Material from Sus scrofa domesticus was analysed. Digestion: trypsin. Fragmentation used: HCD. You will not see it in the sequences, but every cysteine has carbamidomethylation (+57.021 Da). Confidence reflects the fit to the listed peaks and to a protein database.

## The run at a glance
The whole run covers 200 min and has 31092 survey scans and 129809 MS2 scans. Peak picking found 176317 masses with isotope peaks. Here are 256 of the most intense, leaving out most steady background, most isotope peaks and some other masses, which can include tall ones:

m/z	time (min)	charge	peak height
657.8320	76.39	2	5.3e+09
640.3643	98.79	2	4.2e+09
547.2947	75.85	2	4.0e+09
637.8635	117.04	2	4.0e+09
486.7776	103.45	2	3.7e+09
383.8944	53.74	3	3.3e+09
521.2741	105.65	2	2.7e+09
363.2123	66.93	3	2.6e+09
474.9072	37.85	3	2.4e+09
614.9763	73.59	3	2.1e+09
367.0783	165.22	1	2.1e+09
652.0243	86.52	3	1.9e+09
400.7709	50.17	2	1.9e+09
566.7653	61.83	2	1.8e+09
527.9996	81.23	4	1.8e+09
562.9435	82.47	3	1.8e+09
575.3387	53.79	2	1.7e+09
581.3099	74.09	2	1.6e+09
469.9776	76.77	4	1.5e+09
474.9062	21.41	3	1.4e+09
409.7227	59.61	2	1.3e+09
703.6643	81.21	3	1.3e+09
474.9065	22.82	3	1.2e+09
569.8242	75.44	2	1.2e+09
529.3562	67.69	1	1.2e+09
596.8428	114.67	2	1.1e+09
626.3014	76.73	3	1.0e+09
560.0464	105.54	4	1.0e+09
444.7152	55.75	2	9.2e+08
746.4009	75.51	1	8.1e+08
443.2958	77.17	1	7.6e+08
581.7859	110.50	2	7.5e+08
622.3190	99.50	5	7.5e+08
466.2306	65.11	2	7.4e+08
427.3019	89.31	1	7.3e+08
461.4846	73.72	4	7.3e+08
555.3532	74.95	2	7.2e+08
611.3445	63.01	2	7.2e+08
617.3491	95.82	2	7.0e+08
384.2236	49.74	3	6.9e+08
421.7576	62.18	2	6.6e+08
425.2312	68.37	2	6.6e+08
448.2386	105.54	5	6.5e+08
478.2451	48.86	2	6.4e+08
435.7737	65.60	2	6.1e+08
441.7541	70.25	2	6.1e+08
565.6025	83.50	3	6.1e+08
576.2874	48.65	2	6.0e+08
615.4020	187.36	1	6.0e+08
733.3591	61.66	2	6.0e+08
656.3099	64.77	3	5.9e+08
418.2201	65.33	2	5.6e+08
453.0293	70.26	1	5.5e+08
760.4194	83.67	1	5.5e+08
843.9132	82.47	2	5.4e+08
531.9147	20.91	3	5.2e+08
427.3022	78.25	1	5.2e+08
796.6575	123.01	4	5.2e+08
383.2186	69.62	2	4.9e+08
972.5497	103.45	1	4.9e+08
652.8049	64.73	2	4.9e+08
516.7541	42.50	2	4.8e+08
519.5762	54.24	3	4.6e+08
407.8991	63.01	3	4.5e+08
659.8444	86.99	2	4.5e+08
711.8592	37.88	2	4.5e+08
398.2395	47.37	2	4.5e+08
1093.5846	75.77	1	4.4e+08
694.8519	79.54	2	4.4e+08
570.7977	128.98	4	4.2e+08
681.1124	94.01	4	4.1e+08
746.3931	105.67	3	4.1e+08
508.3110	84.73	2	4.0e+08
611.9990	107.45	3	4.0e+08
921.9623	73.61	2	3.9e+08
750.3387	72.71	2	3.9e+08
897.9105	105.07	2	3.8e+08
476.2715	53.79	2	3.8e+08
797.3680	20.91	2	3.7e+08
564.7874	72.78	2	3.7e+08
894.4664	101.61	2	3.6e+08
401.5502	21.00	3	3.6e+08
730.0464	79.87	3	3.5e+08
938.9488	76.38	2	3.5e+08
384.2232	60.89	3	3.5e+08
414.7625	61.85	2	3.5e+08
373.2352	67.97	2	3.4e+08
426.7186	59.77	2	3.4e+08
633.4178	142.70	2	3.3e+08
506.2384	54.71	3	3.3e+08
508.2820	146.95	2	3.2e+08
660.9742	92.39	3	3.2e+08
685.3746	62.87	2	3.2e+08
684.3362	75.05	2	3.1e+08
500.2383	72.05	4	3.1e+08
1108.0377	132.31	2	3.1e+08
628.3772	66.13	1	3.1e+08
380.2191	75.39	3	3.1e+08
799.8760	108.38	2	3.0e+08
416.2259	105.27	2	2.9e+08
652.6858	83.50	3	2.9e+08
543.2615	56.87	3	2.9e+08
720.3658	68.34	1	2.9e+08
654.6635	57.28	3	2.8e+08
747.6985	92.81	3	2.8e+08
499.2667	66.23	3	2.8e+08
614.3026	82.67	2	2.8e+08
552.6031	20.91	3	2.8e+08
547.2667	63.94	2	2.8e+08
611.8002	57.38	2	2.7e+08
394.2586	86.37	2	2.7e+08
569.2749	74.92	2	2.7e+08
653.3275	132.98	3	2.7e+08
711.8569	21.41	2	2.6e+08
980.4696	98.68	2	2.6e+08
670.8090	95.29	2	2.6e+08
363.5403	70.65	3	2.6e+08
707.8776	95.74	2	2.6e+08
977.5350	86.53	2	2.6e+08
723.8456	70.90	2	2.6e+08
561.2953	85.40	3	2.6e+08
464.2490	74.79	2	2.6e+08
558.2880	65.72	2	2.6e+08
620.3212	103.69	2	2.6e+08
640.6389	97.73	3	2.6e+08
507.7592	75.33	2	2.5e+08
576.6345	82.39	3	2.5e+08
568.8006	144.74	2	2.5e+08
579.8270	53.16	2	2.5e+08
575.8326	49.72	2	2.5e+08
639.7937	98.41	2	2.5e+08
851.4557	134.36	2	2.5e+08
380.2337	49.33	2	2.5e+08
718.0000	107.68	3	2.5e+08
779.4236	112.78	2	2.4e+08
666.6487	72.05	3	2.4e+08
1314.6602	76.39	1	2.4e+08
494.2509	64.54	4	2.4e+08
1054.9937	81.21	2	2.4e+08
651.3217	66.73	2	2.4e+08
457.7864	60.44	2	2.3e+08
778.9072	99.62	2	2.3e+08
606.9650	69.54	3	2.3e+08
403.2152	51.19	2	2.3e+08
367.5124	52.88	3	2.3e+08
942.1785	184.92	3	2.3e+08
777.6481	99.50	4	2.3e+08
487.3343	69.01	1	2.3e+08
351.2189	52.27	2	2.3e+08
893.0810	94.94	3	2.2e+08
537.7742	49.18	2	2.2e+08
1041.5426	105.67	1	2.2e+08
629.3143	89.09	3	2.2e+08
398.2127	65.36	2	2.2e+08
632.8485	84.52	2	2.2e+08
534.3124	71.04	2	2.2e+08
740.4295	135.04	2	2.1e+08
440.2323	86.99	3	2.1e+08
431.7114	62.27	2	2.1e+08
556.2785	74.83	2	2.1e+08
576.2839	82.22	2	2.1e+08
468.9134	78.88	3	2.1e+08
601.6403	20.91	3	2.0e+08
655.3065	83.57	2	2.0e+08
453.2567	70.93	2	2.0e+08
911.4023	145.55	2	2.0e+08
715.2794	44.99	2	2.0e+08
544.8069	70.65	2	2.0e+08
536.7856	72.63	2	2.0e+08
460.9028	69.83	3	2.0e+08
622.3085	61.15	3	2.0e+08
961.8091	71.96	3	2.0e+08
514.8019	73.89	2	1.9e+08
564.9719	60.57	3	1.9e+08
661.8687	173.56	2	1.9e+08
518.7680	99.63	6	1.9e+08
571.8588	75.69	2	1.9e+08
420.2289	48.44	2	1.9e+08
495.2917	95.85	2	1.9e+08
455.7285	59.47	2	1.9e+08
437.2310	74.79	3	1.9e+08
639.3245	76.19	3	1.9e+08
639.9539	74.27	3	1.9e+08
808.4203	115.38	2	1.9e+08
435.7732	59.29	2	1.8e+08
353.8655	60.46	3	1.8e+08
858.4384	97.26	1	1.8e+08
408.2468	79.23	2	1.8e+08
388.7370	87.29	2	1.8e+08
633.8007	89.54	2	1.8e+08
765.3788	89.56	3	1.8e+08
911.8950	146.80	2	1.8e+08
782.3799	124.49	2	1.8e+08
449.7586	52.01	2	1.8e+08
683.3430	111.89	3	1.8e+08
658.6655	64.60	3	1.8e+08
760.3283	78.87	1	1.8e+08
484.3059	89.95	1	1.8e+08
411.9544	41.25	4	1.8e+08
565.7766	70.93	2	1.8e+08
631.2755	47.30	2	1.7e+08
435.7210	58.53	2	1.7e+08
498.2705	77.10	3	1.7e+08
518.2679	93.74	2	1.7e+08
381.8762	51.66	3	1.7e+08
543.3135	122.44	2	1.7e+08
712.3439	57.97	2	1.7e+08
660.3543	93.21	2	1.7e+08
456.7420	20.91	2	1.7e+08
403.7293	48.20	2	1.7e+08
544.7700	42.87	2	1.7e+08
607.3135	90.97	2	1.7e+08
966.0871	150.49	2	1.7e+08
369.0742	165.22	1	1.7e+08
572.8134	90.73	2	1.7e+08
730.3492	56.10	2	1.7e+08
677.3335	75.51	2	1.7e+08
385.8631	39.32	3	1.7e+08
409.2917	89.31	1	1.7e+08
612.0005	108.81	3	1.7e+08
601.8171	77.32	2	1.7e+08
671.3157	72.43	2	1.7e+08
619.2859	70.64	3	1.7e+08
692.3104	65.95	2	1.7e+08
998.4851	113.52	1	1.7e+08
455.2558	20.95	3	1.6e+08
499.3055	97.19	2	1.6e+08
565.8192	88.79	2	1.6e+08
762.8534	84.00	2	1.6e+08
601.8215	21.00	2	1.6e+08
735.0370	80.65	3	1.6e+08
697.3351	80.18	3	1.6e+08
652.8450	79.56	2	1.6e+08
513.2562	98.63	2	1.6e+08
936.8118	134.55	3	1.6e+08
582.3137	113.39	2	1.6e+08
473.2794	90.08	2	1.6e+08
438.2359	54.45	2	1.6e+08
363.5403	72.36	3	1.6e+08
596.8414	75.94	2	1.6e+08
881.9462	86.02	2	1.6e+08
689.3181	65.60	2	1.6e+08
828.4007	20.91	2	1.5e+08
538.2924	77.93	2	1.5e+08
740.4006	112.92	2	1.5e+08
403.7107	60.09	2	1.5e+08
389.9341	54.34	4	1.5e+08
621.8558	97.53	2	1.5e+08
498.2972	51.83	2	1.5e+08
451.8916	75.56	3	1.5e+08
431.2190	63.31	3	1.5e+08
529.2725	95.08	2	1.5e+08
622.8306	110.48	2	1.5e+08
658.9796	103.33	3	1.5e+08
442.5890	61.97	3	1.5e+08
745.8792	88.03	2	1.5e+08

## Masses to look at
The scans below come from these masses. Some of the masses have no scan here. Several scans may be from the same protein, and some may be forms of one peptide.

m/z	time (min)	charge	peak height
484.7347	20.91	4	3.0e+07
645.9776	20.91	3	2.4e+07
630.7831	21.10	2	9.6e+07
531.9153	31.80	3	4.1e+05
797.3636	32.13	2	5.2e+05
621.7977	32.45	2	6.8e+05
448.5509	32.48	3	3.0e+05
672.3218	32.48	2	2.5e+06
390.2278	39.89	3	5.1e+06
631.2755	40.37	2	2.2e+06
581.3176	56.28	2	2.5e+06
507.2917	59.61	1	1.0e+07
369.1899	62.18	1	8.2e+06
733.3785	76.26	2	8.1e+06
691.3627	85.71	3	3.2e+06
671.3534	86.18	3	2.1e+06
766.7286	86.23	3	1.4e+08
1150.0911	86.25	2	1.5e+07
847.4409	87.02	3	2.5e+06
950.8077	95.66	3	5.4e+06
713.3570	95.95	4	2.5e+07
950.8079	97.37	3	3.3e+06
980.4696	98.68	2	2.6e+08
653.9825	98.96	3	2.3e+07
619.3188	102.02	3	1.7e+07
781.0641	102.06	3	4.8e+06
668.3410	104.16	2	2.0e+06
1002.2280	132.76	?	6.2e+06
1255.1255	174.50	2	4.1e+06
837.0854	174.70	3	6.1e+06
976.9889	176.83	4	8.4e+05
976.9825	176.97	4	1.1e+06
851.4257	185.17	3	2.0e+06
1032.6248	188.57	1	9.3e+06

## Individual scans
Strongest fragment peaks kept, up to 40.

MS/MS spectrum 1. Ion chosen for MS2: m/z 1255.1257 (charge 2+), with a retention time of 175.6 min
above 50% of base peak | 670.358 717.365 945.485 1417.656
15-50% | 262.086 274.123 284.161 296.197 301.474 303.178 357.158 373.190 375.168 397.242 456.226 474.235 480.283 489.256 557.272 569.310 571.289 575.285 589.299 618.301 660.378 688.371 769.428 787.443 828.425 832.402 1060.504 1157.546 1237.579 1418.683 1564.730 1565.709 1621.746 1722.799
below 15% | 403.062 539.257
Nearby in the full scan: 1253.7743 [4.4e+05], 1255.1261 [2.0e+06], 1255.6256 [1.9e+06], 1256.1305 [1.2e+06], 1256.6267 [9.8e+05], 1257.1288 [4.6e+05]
Peak identities:
303.178,y2
489.256,y3
618.301,y4
717.365,y5
832.402,y6
945.485,y7
1060.504,y8
1157.546,y9
1417.656,y11
1564.730,y12
1621.746,y13
1722.799,y14
575.285,b5
688.371,b6
787.443,b7
1237.579,y10-17
296.197,b3-18
397.242,b4-18
557.272,b5-18
670.358,b6-18
769.428,b7-18
660.378,a6
262.086,int. TC
274.123,int. CL
357.158,int. LTC-18
373.190,int. CLV
375.168,int. LTC
474.235,int. TCLV
Sequence: VTLTCLVTGFYPPDIDVEWQR (prob. 0.99)
From: IgG heavy chain (IGHG, L8B0W0)

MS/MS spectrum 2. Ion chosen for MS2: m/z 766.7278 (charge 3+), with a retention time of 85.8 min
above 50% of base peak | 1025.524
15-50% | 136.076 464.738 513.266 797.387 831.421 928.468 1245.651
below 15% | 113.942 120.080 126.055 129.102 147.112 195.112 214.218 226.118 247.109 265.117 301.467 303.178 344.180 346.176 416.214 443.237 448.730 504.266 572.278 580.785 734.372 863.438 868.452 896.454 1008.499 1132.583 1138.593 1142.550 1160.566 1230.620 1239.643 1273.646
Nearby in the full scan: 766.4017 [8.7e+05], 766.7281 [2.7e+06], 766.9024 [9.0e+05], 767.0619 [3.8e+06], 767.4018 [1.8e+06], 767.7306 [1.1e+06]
Peak identities:
734.372,y6
831.421,y7
416.214,y7^2
928.468,y8
464.738,y8^2
1025.524,y9
513.266,y9^2
1138.593,y10
1239.643,y11
443.237,b4
572.278,b5
797.387,b7
896.454,b8
448.730,b8^2
1160.566,b10
580.785,b10^2
1273.646,b11
1008.499,y9-17
504.266,y9-18^2
1142.550,b10-18
1245.651,a11
195.112,int. PP
226.118,int. PQ
247.109,int. YT-18
265.117,int. YT
136.076,imm(Y)
Sequence: GQTREPQVYTLPPPTEELSR (prob. 0.99)
From: IgG heavy chain (IGHG, L8B0W0)

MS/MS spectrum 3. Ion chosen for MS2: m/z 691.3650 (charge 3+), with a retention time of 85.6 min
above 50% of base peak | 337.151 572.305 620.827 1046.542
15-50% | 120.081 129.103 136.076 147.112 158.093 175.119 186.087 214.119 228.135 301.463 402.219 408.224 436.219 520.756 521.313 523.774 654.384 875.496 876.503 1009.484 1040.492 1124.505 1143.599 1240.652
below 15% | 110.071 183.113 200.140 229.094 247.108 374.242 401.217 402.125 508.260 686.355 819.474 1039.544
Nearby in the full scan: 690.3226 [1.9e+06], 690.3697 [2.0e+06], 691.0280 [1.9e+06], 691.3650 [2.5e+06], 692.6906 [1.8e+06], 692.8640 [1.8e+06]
Peak identities:
147.112,y1
1046.542,y9
523.774,y9^2
1143.599,y10
572.305,y10^2
1240.652,y11
620.827,y11^2
129.103,y1-18
337.151,b3-18
436.219,b4-18
200.140,int. QV-28
228.135,int. QV
136.076,imm(Y)
Sequence: EPQVYTLPPPTEELSRSK selected as M+1 (prob. 0.60)
From: IgG heavy chain (IGHG, L8B0W0), if the peptide is right

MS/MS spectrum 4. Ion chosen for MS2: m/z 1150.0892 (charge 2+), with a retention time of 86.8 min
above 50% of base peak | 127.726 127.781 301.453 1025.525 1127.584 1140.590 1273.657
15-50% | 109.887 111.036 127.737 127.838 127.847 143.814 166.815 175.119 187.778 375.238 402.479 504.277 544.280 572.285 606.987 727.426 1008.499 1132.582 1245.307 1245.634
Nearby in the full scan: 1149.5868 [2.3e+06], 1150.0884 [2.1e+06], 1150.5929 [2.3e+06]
Peak identities:
175.119,y1
375.238,y3
504.277,y4
1025.525,y9
572.285,b5
1273.657,b11
1008.499,y9-17
544.280,a5
1140.590,prec-18^2
Sequence: GQTREPQVYTLPPPTEELSR selected as M+1 (prob. 0.90)
From: IgG heavy chain (IGHG, L8B0W0)

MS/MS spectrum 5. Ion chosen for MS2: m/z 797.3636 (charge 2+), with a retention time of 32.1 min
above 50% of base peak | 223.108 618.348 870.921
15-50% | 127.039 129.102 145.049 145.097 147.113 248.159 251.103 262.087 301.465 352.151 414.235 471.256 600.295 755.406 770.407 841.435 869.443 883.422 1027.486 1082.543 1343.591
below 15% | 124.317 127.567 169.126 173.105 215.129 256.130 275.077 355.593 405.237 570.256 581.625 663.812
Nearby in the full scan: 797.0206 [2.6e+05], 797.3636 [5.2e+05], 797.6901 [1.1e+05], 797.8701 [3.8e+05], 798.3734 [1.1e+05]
Peak identities:
147.113,y1
248.159,y2
618.348,y6
755.406,y7
869.443,y8
251.103,b2
352.151,b3
129.102,y1-18
663.812,y12-17^2
223.108,a2
Sequence: SYTCNVNHPATTTK (prob. 0.90)
From: IgG heavy chain (IGHG, L8B0W0)

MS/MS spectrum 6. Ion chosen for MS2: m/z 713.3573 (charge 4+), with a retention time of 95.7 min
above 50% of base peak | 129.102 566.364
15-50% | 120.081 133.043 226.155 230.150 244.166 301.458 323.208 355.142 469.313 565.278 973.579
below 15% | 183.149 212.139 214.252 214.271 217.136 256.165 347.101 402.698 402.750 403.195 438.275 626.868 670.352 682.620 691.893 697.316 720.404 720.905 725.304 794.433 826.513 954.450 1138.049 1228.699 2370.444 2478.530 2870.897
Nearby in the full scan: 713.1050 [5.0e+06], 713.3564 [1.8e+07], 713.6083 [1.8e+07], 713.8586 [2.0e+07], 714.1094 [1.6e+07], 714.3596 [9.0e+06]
Peak identities:
244.166,y2
469.313,y4
566.364,y5
826.513,y7
973.579,y8
1228.699,y11
691.893,y13^2
720.404,y14^2
230.150,b2
794.433,b7
954.450,b8
129.102,y1-18
226.155,y2-18
212.139,b2-18
697.316,b12-18^2
323.208,int. KPP
347.101,int. CEG
355.142,int. PPC
403.195,int. PSAF
565.278,int. PPCPI
725.304,int. PPCPIC
120.081,imm(F)
133.043,imm(C(cam))
720.905,y14^2 M+1
Sequence: TKPPCPICPACEGPGPSAFIFPPKPK (prob. 0.90)
From: IgG heavy chain (IGHG, L8B0W0)

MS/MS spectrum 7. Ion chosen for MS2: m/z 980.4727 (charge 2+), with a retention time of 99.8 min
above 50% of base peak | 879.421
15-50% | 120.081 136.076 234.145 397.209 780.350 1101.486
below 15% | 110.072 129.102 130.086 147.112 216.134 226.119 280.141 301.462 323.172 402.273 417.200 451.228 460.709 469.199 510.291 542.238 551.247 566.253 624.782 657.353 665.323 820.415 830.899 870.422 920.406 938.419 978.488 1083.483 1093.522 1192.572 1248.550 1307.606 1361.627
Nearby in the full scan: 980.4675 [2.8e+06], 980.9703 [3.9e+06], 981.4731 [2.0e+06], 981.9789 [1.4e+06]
Peak identities:
147.112,y1
234.145,y2
510.291,y4
657.353,y5
820.415,y6
978.488,y8
1093.522,y9
1192.572,y10
1307.606,y11
830.899,y14^2
879.421,y15^2
397.209,b4
129.102,y1-18
130.086,y1-17
216.134,y2-18
870.422,y15-18^2
226.119,int. PQ
323.172,int. PPQ
451.228,int. PPQQ
566.253,int. PPQQD
665.323,int. PPQQDV
120.081,imm(F)
136.076,imm(Y)
Sequence: TTPPQQDVDGTYFLYSK (prob. 0.99)
From: IgG heavy chain (IGHG, L8B0W0)

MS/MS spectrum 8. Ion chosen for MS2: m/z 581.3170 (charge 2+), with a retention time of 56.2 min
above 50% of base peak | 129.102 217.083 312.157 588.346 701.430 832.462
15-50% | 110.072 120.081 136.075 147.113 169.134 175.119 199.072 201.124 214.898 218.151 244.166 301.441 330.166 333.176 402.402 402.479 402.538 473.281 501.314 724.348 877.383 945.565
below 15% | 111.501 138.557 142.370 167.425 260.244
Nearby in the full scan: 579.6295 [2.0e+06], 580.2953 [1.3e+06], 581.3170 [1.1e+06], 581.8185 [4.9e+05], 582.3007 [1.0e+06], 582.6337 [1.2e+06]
Peak identities:
147.113,y1
244.166,y2
501.314,y4
588.346,y5
701.430,y6
473.281,y8^2
217.083,b2
330.166,b3
129.102,y1-18
199.072,b2-18
312.157,b3-18
201.124,int. IS
Sequence: DTLMISRTPK (prob. 0.99)
From: IgG heavy chain (IGHG, L8B0W0)

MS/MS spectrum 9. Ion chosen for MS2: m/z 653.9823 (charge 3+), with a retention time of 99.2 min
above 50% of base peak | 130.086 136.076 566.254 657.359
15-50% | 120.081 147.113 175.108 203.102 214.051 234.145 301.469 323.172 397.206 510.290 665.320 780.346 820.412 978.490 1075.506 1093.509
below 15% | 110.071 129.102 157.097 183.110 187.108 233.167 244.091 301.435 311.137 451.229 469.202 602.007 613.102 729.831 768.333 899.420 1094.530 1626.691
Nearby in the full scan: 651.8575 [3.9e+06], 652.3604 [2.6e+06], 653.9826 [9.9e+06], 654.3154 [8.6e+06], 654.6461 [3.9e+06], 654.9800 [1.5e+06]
Same neutral mass as scan 7, at another charge. Recurring here: that scan's b4, y1, y2, y4, y5, y6, y8 and y9.
Peak identities:
147.113,y1
234.145,y2
510.290,y4
657.359,y5
820.412,y6
978.490,y8
1093.509,y9
203.102,b2
397.206,b4
129.102,y1-18
130.086,y1-17
1075.506,y9-18
175.108,a2
244.091,int. QD
311.137,int. YF
323.172,int. PPQ
451.229,int. PPQQ
469.202,int. PQQD
566.254,int. PPQQD
665.320,int. PPQQDV
120.081,imm(F)
136.076,imm(Y)
Sequence: TTPPQQDVDGTYFLYSK (prob. 0.99)
From: IgG heavy chain (IGHG, L8B0W0)

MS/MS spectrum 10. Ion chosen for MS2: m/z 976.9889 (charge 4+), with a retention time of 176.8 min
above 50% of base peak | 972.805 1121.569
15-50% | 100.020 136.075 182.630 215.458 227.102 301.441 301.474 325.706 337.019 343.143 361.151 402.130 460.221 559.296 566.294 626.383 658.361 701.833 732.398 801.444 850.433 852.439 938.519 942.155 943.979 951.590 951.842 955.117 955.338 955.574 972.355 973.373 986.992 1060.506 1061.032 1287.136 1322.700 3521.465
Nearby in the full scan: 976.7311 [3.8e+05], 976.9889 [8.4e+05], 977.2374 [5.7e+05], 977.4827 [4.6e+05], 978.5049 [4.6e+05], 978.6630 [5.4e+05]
Peak identities:
801.444,y7
938.519,y8
1322.700,y12
850.433,y15^2
986.992,y17^2
1060.506,y18^2
1287.136,y22^2
361.151,b3
460.221,b4
559.296,b5
658.361,b6
343.143,b3-18
136.075,imm(Y)
Sequence: VTCVVVDVSQENPEVQFSWYVDGVEVHTAQTRPK selected as M+2 (prob. 0.80); else VTCVVVDVSQEN(deam)PEVQFSWYVDGVEVHTAQTRPK selected as M+1 (prob. 0.05)
Deamidation and a 13C precursor both add about 1 Da.
From: IgG heavy chain (IGHG, L8B0W0)

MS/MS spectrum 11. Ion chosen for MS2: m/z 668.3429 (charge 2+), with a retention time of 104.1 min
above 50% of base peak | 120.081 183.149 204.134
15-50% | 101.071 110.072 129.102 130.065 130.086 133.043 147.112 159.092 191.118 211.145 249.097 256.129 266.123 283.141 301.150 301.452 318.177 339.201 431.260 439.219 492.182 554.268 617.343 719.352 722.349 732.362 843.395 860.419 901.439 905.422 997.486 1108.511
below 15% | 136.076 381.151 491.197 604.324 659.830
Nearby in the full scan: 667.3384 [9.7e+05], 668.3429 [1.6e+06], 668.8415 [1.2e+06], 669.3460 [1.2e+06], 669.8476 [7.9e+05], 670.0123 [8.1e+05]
Peak identities:
147.112,y1
204.134,y2
318.177,y3
431.260,y4
617.343,y5
732.362,y6
860.419,y7
997.486,y8
211.145,b2
339.201,b3
604.324,b5
719.352,b6
905.422,b7
129.102,y1-18
130.086,y1-17
301.150,y3-17
843.395,y7-17
1108.511,y9-17
554.268,y9-18^2
183.149,a2
659.830,prec-17^2
266.123,int. QH
381.151,int. HQD
101.071,imm(Q)
110.072,imm(H)
159.092,imm(W)
Sequence: PIQHQDWLNGK (prob. 0.99)
From: IgG heavy chain (IGHG, L8B0W0)

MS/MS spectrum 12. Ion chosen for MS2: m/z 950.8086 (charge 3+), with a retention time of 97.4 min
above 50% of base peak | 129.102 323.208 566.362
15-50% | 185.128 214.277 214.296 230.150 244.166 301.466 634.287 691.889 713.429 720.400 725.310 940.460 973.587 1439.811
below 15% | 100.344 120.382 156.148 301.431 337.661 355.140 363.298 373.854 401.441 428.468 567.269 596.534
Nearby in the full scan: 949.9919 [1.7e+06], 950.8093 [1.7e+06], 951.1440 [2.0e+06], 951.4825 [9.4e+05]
The same neutral mass as scan 6, in a different charge state, but 2 min later. The peaks in common include scan 6's b2, y2, y5, y8, y13^2 and y14^2.
Peak identities:
244.166,y2
566.362,y5
713.429,y6
973.587,y8
691.889,y13^2
1439.811,y14
720.400,y14^2
230.150,b2
129.102,y1-18
940.460,y18-17^2
567.269,b5-17
323.208,int. KPP
355.140,int. PPC
725.310,int. PPCPIC
Sequence: TKPPCPICPACEGPGPSAFIFPPKPK (prob. 0.90)
From: IgG heavy chain (IGHG, L8B0W0)

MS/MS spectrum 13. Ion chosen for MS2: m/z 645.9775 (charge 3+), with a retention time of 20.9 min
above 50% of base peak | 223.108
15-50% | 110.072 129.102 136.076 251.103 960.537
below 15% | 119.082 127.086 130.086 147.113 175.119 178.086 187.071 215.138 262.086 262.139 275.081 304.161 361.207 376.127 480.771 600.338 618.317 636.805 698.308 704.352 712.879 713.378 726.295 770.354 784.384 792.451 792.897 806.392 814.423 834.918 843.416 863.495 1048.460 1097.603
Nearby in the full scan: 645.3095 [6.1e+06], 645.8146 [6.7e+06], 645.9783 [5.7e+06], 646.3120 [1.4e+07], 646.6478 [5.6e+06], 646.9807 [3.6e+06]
Compared with scan 5, this peptide measures about 342.20 Da heavier. The peaks in common include that scan's b2 and y1. Shifted by that mass: scan 5's y6 to 960.537 (y9 here), y7 to 1097.603 (y10 here).
Peak identities:
147.113,y1
262.139,y2
361.207,y3
792.451,y7
863.495,y8
960.537,y9
480.771,y9^2
1097.603,y10
712.879,y13^2
792.897,y14^2
843.416,y15^2
251.103,b2
129.102,y1-18
130.086,y1-17
784.384,y14-17^2
834.918,y15-17^2
223.108,a2
262.086,int. TC
275.081,int. CN
376.127,int. TCN
600.338,int. PATTTK
110.072,imm(H)
136.076,imm(Y)
713.378,y13^2 M+1
Sequence: SYTCNVNHPATTTKVDK (prob. 0.99)
From: IgG heavy chain (IGHG, L8B0W0)

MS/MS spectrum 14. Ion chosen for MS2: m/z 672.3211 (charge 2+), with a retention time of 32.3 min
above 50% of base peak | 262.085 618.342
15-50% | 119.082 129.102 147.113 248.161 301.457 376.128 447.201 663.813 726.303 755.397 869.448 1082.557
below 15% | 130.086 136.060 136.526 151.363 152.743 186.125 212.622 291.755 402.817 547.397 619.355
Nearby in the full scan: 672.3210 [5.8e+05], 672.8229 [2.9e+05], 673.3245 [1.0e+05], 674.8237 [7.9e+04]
Against scan 5, this peptide measures about 250.09 Da lighter. Shared peaks include scan 5's y1, y2, y6, y7 and y8.
Peak identities:
147.113,y1
248.161,y2
618.342,y6
755.397,y7
869.448,y8
1082.557,y10
262.085,b2
376.128,b3
726.303,b6
129.102,y1-18
130.086,y1-17
663.813,prec-17^2
Sequence: TCNVNHPATTTK (prob. 0.99)
From: IgG heavy chain (IGHG, L8B0W0)

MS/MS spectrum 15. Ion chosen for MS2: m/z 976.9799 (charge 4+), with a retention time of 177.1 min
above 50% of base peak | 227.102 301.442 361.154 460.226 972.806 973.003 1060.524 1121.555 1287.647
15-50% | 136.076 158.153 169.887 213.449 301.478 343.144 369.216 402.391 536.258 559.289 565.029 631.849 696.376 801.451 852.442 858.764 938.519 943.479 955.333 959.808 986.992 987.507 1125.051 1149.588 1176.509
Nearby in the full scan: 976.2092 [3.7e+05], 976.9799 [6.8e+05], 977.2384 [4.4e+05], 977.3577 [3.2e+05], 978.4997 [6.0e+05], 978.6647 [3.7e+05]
Peak identities:
801.451,y7
938.519,y8
943.479,y16^2
986.992,y17^2
1060.524,y18^2
1125.051,y19^2
1287.647,y22^2
858.764,y22^3
361.154,b3
460.226,b4
559.289,b5
1149.588,y10-17
343.144,b3-18
227.102,int. PE
136.076,imm(Y)
Sequence: VTCVVVDVSQENPEVQ(deam)FSWYVDGVEVHTAQTRPK selected as M+1 (prob. 0.60); else VTCVVVDVSQENPEVQFSWYVDGVEVHTAQTRPK selected as M+2 (prob. 0.25)
Deamidation and a 13C precursor both add about 1 Da.
From: IgG heavy chain (IGHG, L8B0W0)

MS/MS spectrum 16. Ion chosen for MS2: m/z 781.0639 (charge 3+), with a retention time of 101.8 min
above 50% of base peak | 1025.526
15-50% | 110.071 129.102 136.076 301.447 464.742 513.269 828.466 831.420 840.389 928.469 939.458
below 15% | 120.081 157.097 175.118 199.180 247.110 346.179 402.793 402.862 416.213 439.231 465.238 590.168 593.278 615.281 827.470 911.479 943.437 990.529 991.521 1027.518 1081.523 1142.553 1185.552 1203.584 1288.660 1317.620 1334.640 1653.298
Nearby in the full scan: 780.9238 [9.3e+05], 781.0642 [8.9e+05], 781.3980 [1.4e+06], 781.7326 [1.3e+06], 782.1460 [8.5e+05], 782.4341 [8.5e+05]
Peak identities:
175.118,y1
831.420,y7
416.213,y7^2
928.469,y8
464.742,y8^2
1025.526,y9
513.269,y9^2
615.281,b5
840.389,b7
939.458,b8
1203.584,b10
1185.552,b10-18
593.278,b10-18^2
136.076,imm(Y)
Sequence: (carb)-GQTREPQVYTLPPPTEELSR (prob. 0.35)
From: IgG heavy chain (IGHG, L8B0W0), if the peptide is right

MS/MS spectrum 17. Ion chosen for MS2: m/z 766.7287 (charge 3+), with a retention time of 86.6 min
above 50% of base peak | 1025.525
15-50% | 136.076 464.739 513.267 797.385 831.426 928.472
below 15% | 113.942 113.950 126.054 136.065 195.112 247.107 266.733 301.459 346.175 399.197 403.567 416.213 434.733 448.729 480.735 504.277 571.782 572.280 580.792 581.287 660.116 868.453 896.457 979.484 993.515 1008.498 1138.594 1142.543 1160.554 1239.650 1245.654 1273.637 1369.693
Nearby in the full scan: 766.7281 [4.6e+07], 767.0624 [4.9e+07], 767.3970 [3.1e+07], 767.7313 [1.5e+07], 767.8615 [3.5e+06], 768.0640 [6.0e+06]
The same precursor as scan 2. Recurring here: scan 2's y7, y7^2, y8, y8^2, y9, y9^2, y10 and y11.
Peak identities:
504.277,y4
831.426,y7
416.213,y7^2
928.472,y8
464.739,y8^2
1025.525,y9
513.267,y9^2
1138.594,y10
1239.650,y11
572.280,b5
797.385,b7
399.197,b7^2
896.457,b8
448.729,b8^2
1160.554,b10
580.792,b10^2
1273.637,b11
1008.498,y9-17
1142.543,b10-18
571.782,b10-18^2
1245.654,a11
195.112,int. PP
136.076,imm(Y)
Sequence: GQTREPQVYTLPPPTEELSR (prob. 0.90)
From: IgG heavy chain (IGHG, L8B0W0)

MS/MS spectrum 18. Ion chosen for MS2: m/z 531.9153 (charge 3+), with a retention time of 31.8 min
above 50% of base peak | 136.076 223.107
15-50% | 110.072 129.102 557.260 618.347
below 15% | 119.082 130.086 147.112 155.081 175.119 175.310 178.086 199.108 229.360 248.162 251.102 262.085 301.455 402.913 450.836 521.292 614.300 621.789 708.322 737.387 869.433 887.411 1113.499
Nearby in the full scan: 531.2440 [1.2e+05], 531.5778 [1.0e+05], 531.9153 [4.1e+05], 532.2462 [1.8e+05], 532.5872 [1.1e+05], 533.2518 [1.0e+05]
The same neutral mass as scan 5, in a different charge state and at about the same time. Shared peaks include scan 5's b2, y1, y2, y6 and y8.
Peak identities:
147.112,y1
248.162,y2
521.292,y5
618.347,y6
869.433,y8
621.789,y11^2
251.102,b2
129.102,y1-18
130.086,y1-17
737.387,y7-18
223.107,a2
262.085,int. TC
110.072,imm(H)
136.076,imm(Y)
Sequence: SYTCNVNHPATTTK (prob. 0.99)
From: IgG heavy chain (IGHG, L8B0W0)

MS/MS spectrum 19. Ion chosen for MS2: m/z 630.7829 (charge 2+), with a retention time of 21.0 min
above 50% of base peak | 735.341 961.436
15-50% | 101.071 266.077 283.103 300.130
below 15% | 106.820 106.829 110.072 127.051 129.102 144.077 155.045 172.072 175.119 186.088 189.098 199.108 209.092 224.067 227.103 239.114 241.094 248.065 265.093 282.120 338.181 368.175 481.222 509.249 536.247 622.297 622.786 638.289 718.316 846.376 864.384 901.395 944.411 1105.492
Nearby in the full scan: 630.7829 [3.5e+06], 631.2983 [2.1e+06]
Peak identities:
175.119,y1
338.181,y2
509.249,y4
638.289,y5
735.341,y6
368.175,y6^2
864.384,y7
961.436,y8
481.222,y8^2
172.072,b2
300.130,b3
718.316,y6-17
846.376,y7-18
944.411,y8-17
536.247,y9-18^2
155.045,b2-17
282.120,b3-18
283.103,b3-17
144.077,a2
186.088,int. GQ
199.108,int. PE-28
209.092,int. PE-18
227.103,int. PE
101.071,imm(Q)
Sequence: NGQPEPEGNYR (prob. 0.99)
From: IgG heavy chain (IGHG, L8B0W0)

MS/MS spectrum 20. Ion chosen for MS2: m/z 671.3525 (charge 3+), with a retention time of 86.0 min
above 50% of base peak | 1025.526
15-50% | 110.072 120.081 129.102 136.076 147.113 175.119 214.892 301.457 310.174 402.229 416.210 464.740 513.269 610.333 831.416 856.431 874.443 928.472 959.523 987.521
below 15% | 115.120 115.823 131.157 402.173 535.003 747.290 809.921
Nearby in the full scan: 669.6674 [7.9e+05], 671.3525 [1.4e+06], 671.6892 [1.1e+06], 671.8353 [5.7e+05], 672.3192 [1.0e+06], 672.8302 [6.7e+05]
Compared with scan 2, this peptide measures about 286.13 Da lighter. The peaks in common include that scan's y7, y7^2, y8, y8^2, y9 and y9^2. Shifted by that mass: that scan's b8 to 610.333 (b5 here), b10 to 874.443 (b7 here), b11 to 987.521 (b8 here).
Peak identities:
175.119,y1
831.416,y7
416.210,y7^2
928.472,y8
464.740,y8^2
1025.526,y9
513.269,y9^2
610.333,b5
874.443,b7
987.521,b8
856.431,b7-18
136.076,imm(Y)
Sequence: REPQVYTLPPPTEELSR (prob. 0.90)
From: IgG heavy chain (IGHG, L8B0W0)

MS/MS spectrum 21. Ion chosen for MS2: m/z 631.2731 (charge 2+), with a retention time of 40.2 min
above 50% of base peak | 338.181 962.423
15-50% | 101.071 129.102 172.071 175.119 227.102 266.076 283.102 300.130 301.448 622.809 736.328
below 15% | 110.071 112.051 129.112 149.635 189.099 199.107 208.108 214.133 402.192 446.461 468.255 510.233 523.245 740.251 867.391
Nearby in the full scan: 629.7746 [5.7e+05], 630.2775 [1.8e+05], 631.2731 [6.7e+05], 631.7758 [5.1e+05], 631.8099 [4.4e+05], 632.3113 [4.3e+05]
Compared with scan 19, the neutral mass is about 0.98 Da heavier. Recurring here: that scan's b2, b3, y1 and y2. Shifted by that mass: scan 19's y4 to 510.233, y6 to 736.328, y8 to 962.423.
Peak identities:
175.119,y1
338.181,y2
510.233,y4
736.328,y6
962.423,y8
172.071,b2
300.130,b3
283.102,b3-17
199.107,int. PE-28
227.102,int. PE
101.071,imm(Q)
129.112,imm(R)
Sequence: NGQPEPEGN(deam)YR (prob. 0.99)
From: IgG heavy chain (IGHG, L8B0W0)

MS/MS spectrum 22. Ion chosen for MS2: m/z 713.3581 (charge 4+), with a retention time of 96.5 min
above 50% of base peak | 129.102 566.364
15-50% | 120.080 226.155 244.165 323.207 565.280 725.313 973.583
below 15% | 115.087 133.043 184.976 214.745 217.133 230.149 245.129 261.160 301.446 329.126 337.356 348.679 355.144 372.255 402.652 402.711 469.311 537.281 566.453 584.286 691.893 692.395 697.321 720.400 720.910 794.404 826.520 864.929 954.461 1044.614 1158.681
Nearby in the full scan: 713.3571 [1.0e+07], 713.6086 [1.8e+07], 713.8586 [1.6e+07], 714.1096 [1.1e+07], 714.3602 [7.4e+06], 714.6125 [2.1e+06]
Same neutral mass as scan 12, at another charge. Shared peaks include that scan's b2, y2, y5, y8, y13^2 and y14^2.
Peak identities:
244.165,y2
372.255,y3
469.311,y4
566.364,y5
826.520,y7
973.583,y8
1044.614,y9
691.893,y13^2
720.400,y14^2
864.929,y16^2
230.149,b2
584.286,b5
954.461,b8
129.102,y1-18
226.155,y2-18
217.133,int. FP-28
245.129,int. FP
261.160,int. FI
323.207,int. KPP
329.126,int. CPA
355.144,int. PPC
565.280,int. PPCPI
725.313,int. PPCPIC
120.080,imm(F)
133.043,imm(C(cam))
692.395,y13^2 M+1
Sequence: TKPPCPICPACEGPGPSAFIFPPKPK (prob. 0.99)
From: IgG heavy chain (IGHG, L8B0W0)

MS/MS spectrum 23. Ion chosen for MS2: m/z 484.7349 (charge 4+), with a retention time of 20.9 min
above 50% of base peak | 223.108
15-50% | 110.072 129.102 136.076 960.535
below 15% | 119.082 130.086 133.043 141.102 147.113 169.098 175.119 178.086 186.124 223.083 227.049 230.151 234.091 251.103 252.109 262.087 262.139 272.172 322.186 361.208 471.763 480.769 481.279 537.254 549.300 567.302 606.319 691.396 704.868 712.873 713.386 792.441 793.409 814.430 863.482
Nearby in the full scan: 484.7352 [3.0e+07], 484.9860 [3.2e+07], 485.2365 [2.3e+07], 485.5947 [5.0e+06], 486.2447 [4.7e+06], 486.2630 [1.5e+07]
Same neutral mass as scan 13, in a different charge state and at about the same time. The peaks in common include scan 13's y1, y2, y3, y7, y8, y9, y9^2 and y13^2.
Peak identities:
147.113,y1
262.139,y2
361.208,y3
691.396,y6
792.441,y7
863.482,y8
960.535,y9
480.769,y9^2
549.300,y10^2
606.319,y11^2
712.873,y13^2
251.103,b2
129.102,y1-18
130.086,y1-17
471.763,y9-18^2
223.108,a2
141.102,int. PA-28
169.098,int. PA
230.151,int. TK
234.091,int. TC-28
252.109,int. NH
262.087,int. TC
110.072,imm(H)
133.043,imm(C(cam))
136.076,imm(Y)
Sequence: SYTCNVNHPATTTKVDK (prob. 0.99)
From: IgG heavy chain (IGHG, L8B0W0)

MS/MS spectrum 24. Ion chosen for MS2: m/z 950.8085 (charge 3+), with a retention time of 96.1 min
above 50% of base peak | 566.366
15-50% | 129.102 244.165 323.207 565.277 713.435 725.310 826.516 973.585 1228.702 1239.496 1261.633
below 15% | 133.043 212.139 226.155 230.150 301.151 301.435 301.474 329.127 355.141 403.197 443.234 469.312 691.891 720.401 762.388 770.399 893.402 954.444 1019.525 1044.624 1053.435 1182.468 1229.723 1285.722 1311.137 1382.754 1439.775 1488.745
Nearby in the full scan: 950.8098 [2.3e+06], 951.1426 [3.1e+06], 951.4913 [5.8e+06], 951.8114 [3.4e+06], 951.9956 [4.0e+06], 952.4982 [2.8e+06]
Same precursor as scan 12. Recurring here: scan 12's b2, y2, y5, y6, y8, y13^2 and y14^2.
Peak identities:
244.165,y2
469.312,y4
566.366,y5
713.435,y6
826.516,y7
973.585,y8
1044.624,y9
1228.702,y11
1285.722,y12
691.891,y13^2
720.401,y14^2
1311.137,y24^2
230.150,b2
954.444,b8
129.102,y1-18
226.155,y2-18
212.139,b2-18
323.207,int. KPP
329.127,int. CPA
355.141,int. PPC
403.197,int. PSAF
565.277,int. PPCPI
725.310,int. PPCPIC
133.043,imm(C(cam))
Sequence: TKPPCPICPACEGPGPSAFIFPPKPK (prob. 0.99)
From: IgG heavy chain (IGHG, L8B0W0)

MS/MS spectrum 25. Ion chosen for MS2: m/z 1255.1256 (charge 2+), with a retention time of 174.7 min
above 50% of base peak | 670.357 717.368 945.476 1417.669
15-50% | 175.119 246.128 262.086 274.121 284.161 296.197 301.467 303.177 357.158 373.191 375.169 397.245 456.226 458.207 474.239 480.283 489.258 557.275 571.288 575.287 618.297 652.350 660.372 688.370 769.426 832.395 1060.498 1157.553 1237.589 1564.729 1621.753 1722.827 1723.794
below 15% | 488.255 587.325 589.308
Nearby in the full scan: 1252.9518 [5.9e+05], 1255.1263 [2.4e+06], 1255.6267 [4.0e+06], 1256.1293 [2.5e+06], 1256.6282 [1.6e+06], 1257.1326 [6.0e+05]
Same precursor as scan 1. The peaks in common include that scan's y6, y7, y8, y9, y11, y12, y13 and y14.
Peak identities:
175.119,y1
303.177,y2
489.258,y3
618.297,y4
717.368,y5
832.395,y6
945.476,y7
1060.498,y8
1157.553,y9
1417.669,y11
1564.729,y12
1621.753,y13
1722.827,y14
575.287,b5
688.370,b6
1237.589,y10-17
296.197,b3-18
397.245,b4-18
557.275,b5-18
670.357,b6-18
769.426,b7-18
660.372,a6
246.128,int. CL-28
262.086,int. TC
274.121,int. CL
357.158,int. LTC-18
373.191,int. CLV
375.169,int. LTC
474.239,int. TCLV
488.255,int. LTCL
Sequence: VTLTCLVTGFYPPDIDVEWQR (prob. 0.99)
From: IgG heavy chain (IGHG, L8B0W0)

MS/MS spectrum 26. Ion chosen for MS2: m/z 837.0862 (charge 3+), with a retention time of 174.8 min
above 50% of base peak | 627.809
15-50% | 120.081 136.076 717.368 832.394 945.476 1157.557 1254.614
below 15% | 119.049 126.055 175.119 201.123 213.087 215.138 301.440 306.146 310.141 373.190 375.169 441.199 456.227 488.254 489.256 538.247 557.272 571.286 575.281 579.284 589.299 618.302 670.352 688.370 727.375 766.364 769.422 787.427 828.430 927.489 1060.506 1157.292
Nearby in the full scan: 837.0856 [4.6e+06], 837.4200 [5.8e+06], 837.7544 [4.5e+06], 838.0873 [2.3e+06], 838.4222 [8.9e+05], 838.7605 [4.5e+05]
Same neutral mass as scan 1, in a different charge state. The peaks in common include that scan's b6, y3, y4, y5, y6, y7, y8 and y9.
Peak identities:
175.119,y1
489.256,y3
618.302,y4
717.368,y5
832.394,y6
945.476,y7
1060.506,y8
1157.557,y9
579.284,y9^2
1254.614,y10
627.809,y10^2
201.123,b2
575.281,b5
688.370,b6
557.272,b5-18
769.422,b7-18
927.489,b9-18
213.087,int. PD
215.138,int. TL
306.146,int. TGF
310.141,int. PPD
373.190,int. CLV
375.169,int. LTC
441.199,int. PDID
488.254,int. LTCL
538.247,int. PPDID
120.081,imm(F)
136.076,imm(Y)
Sequence: VTLTCLVTGFYPPDIDVEWQR (prob. 0.99)
From: IgG heavy chain (IGHG, L8B0W0)

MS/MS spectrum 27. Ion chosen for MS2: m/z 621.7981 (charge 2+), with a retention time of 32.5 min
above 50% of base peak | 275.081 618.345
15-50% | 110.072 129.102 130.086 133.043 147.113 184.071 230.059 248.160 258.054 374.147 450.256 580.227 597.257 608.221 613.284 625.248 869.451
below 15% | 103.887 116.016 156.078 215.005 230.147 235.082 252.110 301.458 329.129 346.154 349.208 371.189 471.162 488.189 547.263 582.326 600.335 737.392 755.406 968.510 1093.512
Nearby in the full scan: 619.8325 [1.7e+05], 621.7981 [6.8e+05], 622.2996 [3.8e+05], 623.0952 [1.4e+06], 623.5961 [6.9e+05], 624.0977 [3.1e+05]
Against scan 14, the neutral mass is about 101.05 Da lighter. Recurring here: scan 14's y1, y2, y6, y7 and y8. Shifted by that mass: scan 14's b3 to 275.081 (b2 here), b6 to 625.248 (b5 here).
Peak identities:
147.113,y1
248.160,y2
349.208,y3
450.256,y4
618.345,y6
755.406,y7
869.451,y8
968.510,y9
275.081,b2
374.147,b3
488.189,b4
625.248,b5
129.102,y1-18
130.086,y1-17
230.147,y2-18
600.335,y6-18
737.392,y7-18
258.054,b2-17
471.162,b4-17
608.221,b5-17
133.043,a1
346.154,a3
597.257,a5
613.284,prec-17^2
252.110,int. NH
371.189,int. PATT
110.072,imm(H)
Sequence: CNVNHPATTTK (prob. 0.99)
From: IgG heavy chain (IGHG, L8B0W0)

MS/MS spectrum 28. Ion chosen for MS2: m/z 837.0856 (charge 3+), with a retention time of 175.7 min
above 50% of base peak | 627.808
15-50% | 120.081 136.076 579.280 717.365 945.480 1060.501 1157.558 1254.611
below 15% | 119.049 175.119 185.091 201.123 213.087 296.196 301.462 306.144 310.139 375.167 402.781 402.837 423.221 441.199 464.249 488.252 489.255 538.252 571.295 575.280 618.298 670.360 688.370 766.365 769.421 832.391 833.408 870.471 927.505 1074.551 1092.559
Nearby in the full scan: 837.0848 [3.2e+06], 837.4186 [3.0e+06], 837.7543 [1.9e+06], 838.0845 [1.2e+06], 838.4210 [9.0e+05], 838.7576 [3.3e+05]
Same neutral mass as scan 25, at another charge. The peaks in common include that scan's y1, y3, y4, y5, y6, y7, y8 and y9.
Peak identities:
175.119,y1
489.255,y3
618.298,y4
717.365,y5
832.391,y6
945.480,y7
1060.501,y8
1157.558,y9
579.280,y9^2
1254.611,y10
627.808,y10^2
201.123,b2
575.280,b5
688.370,b6
1092.559,b10
296.196,b3-18
670.360,b6-18
769.421,b7-18
870.471,b8-18
927.505,b9-18
1074.551,b10-18
185.091,int. PD-28
213.087,int. PD
306.144,int. TGF
310.139,int. PPD
375.167,int. LTC
423.221,int. PPDI
441.199,int. PDID
488.252,int. LTCL
538.252,int. PPDID
120.081,imm(F)
136.076,imm(Y)
Sequence: VTLTCLVTGFYPPDIDVEWQR (prob. 0.99)
From: IgG heavy chain (IGHG, L8B0W0)

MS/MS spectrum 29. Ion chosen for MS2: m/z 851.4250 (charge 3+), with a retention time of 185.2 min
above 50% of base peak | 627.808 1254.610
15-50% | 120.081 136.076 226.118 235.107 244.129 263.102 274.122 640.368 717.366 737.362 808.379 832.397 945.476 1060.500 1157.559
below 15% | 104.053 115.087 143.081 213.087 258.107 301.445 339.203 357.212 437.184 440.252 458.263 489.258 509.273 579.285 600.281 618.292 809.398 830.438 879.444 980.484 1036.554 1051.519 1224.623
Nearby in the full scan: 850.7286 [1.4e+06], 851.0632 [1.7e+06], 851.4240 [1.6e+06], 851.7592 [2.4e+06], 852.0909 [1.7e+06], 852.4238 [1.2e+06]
Against scan 1, the neutral mass is about 43.02 Da heavier. Recurring here: that scan's y3, y5, y6, y7, y8 and y9. Moved by the same mass: scan 1's b5 to 618.292.
Peak identities:
489.258,y3
717.366,y5
832.397,y6
945.476,y7
1060.500,y8
1157.559,y9
579.285,y9^2
1254.610,y10
627.808,y10^2
143.081,b1
244.129,b2
357.212,b3
458.263,b4
618.292,b5
830.438,b7
226.118,b2-18
339.203,b3-18
440.252,b4-18
600.281,b5-18
115.087,a1
213.087,int. PD
274.122,int. CL
120.081,imm(F)
136.076,imm(Y)
Sequence: (carb)-VTLTCLVTGFYPPDIDVEWQR (prob. 0.90)
From: IgG heavy chain (IGHG, L8B0W0)

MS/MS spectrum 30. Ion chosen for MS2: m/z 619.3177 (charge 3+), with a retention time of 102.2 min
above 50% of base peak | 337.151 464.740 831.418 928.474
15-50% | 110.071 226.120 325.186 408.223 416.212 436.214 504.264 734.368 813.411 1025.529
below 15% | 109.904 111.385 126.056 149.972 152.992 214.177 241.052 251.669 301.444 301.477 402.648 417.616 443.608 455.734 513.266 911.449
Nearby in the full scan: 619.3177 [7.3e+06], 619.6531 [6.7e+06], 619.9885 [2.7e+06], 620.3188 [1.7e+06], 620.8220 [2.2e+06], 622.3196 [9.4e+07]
Against scan 20, the neutral mass is about 156.10 Da lighter. Shared peaks include that scan's y7^2, y8^2 and y9^2. Shifted by that mass: scan 20's b8 to 831.418 (b7 here).
Peak identities:
734.368,y6
416.212,y7^2
464.740,y8^2
513.266,y9^2
831.418,b7
928.474,b8
1025.529,b9
455.734,y8-18^2
504.264,y9-18^2
337.151,b3-18
436.214,b4-18
813.411,b7-18
911.449,b8-17
226.120,int. PQ
325.186,int. PQV
Sequence: EPQVYTLPPPTEELSR (prob. 0.90)
From: IgG heavy chain (IGHG, L8B0W0)

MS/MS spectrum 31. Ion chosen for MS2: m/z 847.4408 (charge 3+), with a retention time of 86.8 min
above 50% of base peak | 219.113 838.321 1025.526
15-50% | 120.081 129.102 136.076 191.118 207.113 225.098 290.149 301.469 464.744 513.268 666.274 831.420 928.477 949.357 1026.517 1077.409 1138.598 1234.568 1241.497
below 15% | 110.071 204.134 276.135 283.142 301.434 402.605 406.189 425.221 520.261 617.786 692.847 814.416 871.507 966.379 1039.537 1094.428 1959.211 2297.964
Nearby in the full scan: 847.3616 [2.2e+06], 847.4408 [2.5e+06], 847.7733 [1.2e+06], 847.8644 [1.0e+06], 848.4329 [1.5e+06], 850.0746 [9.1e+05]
Peak identities:
831.420,y7
928.477,y8
464.744,y8^2
1025.526,y9
513.268,y9^2
814.416,b7
1039.537,b9
520.261,b9^2
1138.598,b10
283.142,b3-17
692.847,b12-18^2
136.076,imm(Y)
Sequence: (carb)-AKGQTREPQVYTLPPPTEELSR (prob. 0.35)
From: IgG heavy chain (IGHG, L8B0W0), if the peptide is right

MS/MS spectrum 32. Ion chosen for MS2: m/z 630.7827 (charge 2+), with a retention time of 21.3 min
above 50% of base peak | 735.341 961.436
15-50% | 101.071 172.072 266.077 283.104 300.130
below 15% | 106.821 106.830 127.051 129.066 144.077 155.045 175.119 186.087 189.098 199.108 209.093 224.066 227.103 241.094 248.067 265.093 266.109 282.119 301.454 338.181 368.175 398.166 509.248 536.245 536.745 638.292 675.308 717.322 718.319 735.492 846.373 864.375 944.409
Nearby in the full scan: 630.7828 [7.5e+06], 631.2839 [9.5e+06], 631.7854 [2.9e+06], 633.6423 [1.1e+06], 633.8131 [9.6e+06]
Same precursor as scan 19 and at about the same time. Shared peaks include scan 19's y1, y2, y4, y5, y6, y6^2, y7 and y8.
Peak identities:
175.119,y1
338.181,y2
509.248,y4
638.292,y5
735.341,y6
368.175,y6^2
864.375,y7
961.436,y8
172.072,b2
300.130,b3
717.322,y6-18
718.319,y6-17
846.373,y7-18
944.409,y8-17
536.245,y9-18^2
536.745,y9-17^2
155.045,b2-17
282.119,b3-18
283.104,b3-17
144.077,a2
186.087,int. GQ
199.108,int. PE-28
209.093,int. PE-18
227.103,int. PE
398.166,int. PEGN
101.071,imm(Q)
Sequence: NGQPEPEGNYR (prob. 0.99)
From: IgG heavy chain (IGHG, L8B0W0)

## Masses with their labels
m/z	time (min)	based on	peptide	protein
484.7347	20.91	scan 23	SYTCNVNHPATTTKVDK	IGHG
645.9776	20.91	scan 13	SYTCNVNHPATTTKVDK	IGHG
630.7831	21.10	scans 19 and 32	NGQPEPEGNYR	IGHG
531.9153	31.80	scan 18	SYTCNVNHPATTTK	IGHG
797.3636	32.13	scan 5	SYTCNVNHPATTTK	IGHG
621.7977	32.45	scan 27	CNVNHPATTTK	IGHG
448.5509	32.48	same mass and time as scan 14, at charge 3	TCNVNHPATTTK	IGHG
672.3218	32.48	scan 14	TCNVNHPATTTK	IGHG
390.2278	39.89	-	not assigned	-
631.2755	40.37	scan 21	NGQPEPEGN(deam)YR	IGHG
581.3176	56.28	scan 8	DTLMISRTPK	IGHG
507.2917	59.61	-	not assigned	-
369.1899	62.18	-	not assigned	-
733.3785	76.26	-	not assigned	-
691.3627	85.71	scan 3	EPQVYTLPPPTEELSRSK selected as M+1 (uncertain)	IGHG, if the peptide is right
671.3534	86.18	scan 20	REPQVYTLPPPTEELSR	IGHG
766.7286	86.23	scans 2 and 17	GQTREPQVYTLPPPTEELSR	IGHG
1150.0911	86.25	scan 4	GQTREPQVYTLPPPTEELSR selected as M+1	IGHG
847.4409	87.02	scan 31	(carb)-AKGQTREPQVYTLPPPTEELSR (only a guess)	IGHG, if the peptide is right
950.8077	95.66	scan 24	TKPPCPICPACEGPGPSAFIFPPKPK	IGHG
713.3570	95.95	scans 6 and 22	TKPPCPICPACEGPGPSAFIFPPKPK	IGHG
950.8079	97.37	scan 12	TKPPCPICPACEGPGPSAFIFPPKPK	IGHG
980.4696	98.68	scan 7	TTPPQQDVDGTYFLYSK	IGHG
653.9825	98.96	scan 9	TTPPQQDVDGTYFLYSK	IGHG
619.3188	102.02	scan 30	EPQVYTLPPPTEELSR	IGHG
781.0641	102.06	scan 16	(carb)-GQTREPQVYTLPPPTEELSR (only a guess)	IGHG, if the peptide is right
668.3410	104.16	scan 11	PIQHQDWLNGK	IGHG
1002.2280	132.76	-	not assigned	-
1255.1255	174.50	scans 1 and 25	VTLTCLVTGFYPPDIDVEWQR	IGHG
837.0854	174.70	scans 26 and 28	VTLTCLVTGFYPPDIDVEWQR	IGHG
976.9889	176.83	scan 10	VTCVVVDVSQENPEVQFSWYVDGVEVHTAQTRPK selected as M+2 (uncertain)	IGHG
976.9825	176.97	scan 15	VTCVVVDVSQENPEVQ(deam)FSWYVDGVEVHTAQTRPK selected as M+1 (uncertain)	IGHG
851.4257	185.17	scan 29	(carb)-VTLTCLVTGFYPPDIDVEWQR	IGHG
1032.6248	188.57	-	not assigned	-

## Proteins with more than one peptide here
- Scans 1, 2, 4, 5, 6, 7, 8, 9, 10, 11, 12, 13, 14, 15, 17, 18, 19, 20, 21, 22, 23, 24, 25, 26, 27, 28, 29, 30 and 32: 14 peptides of IgG heavy chain (IGHG, L8B0W0). These scans cover residues 212-228, 234-303, 318-328, 352-371 and 374-422 of its 460 residues. Scans 3, 16 and 31 may belong here too.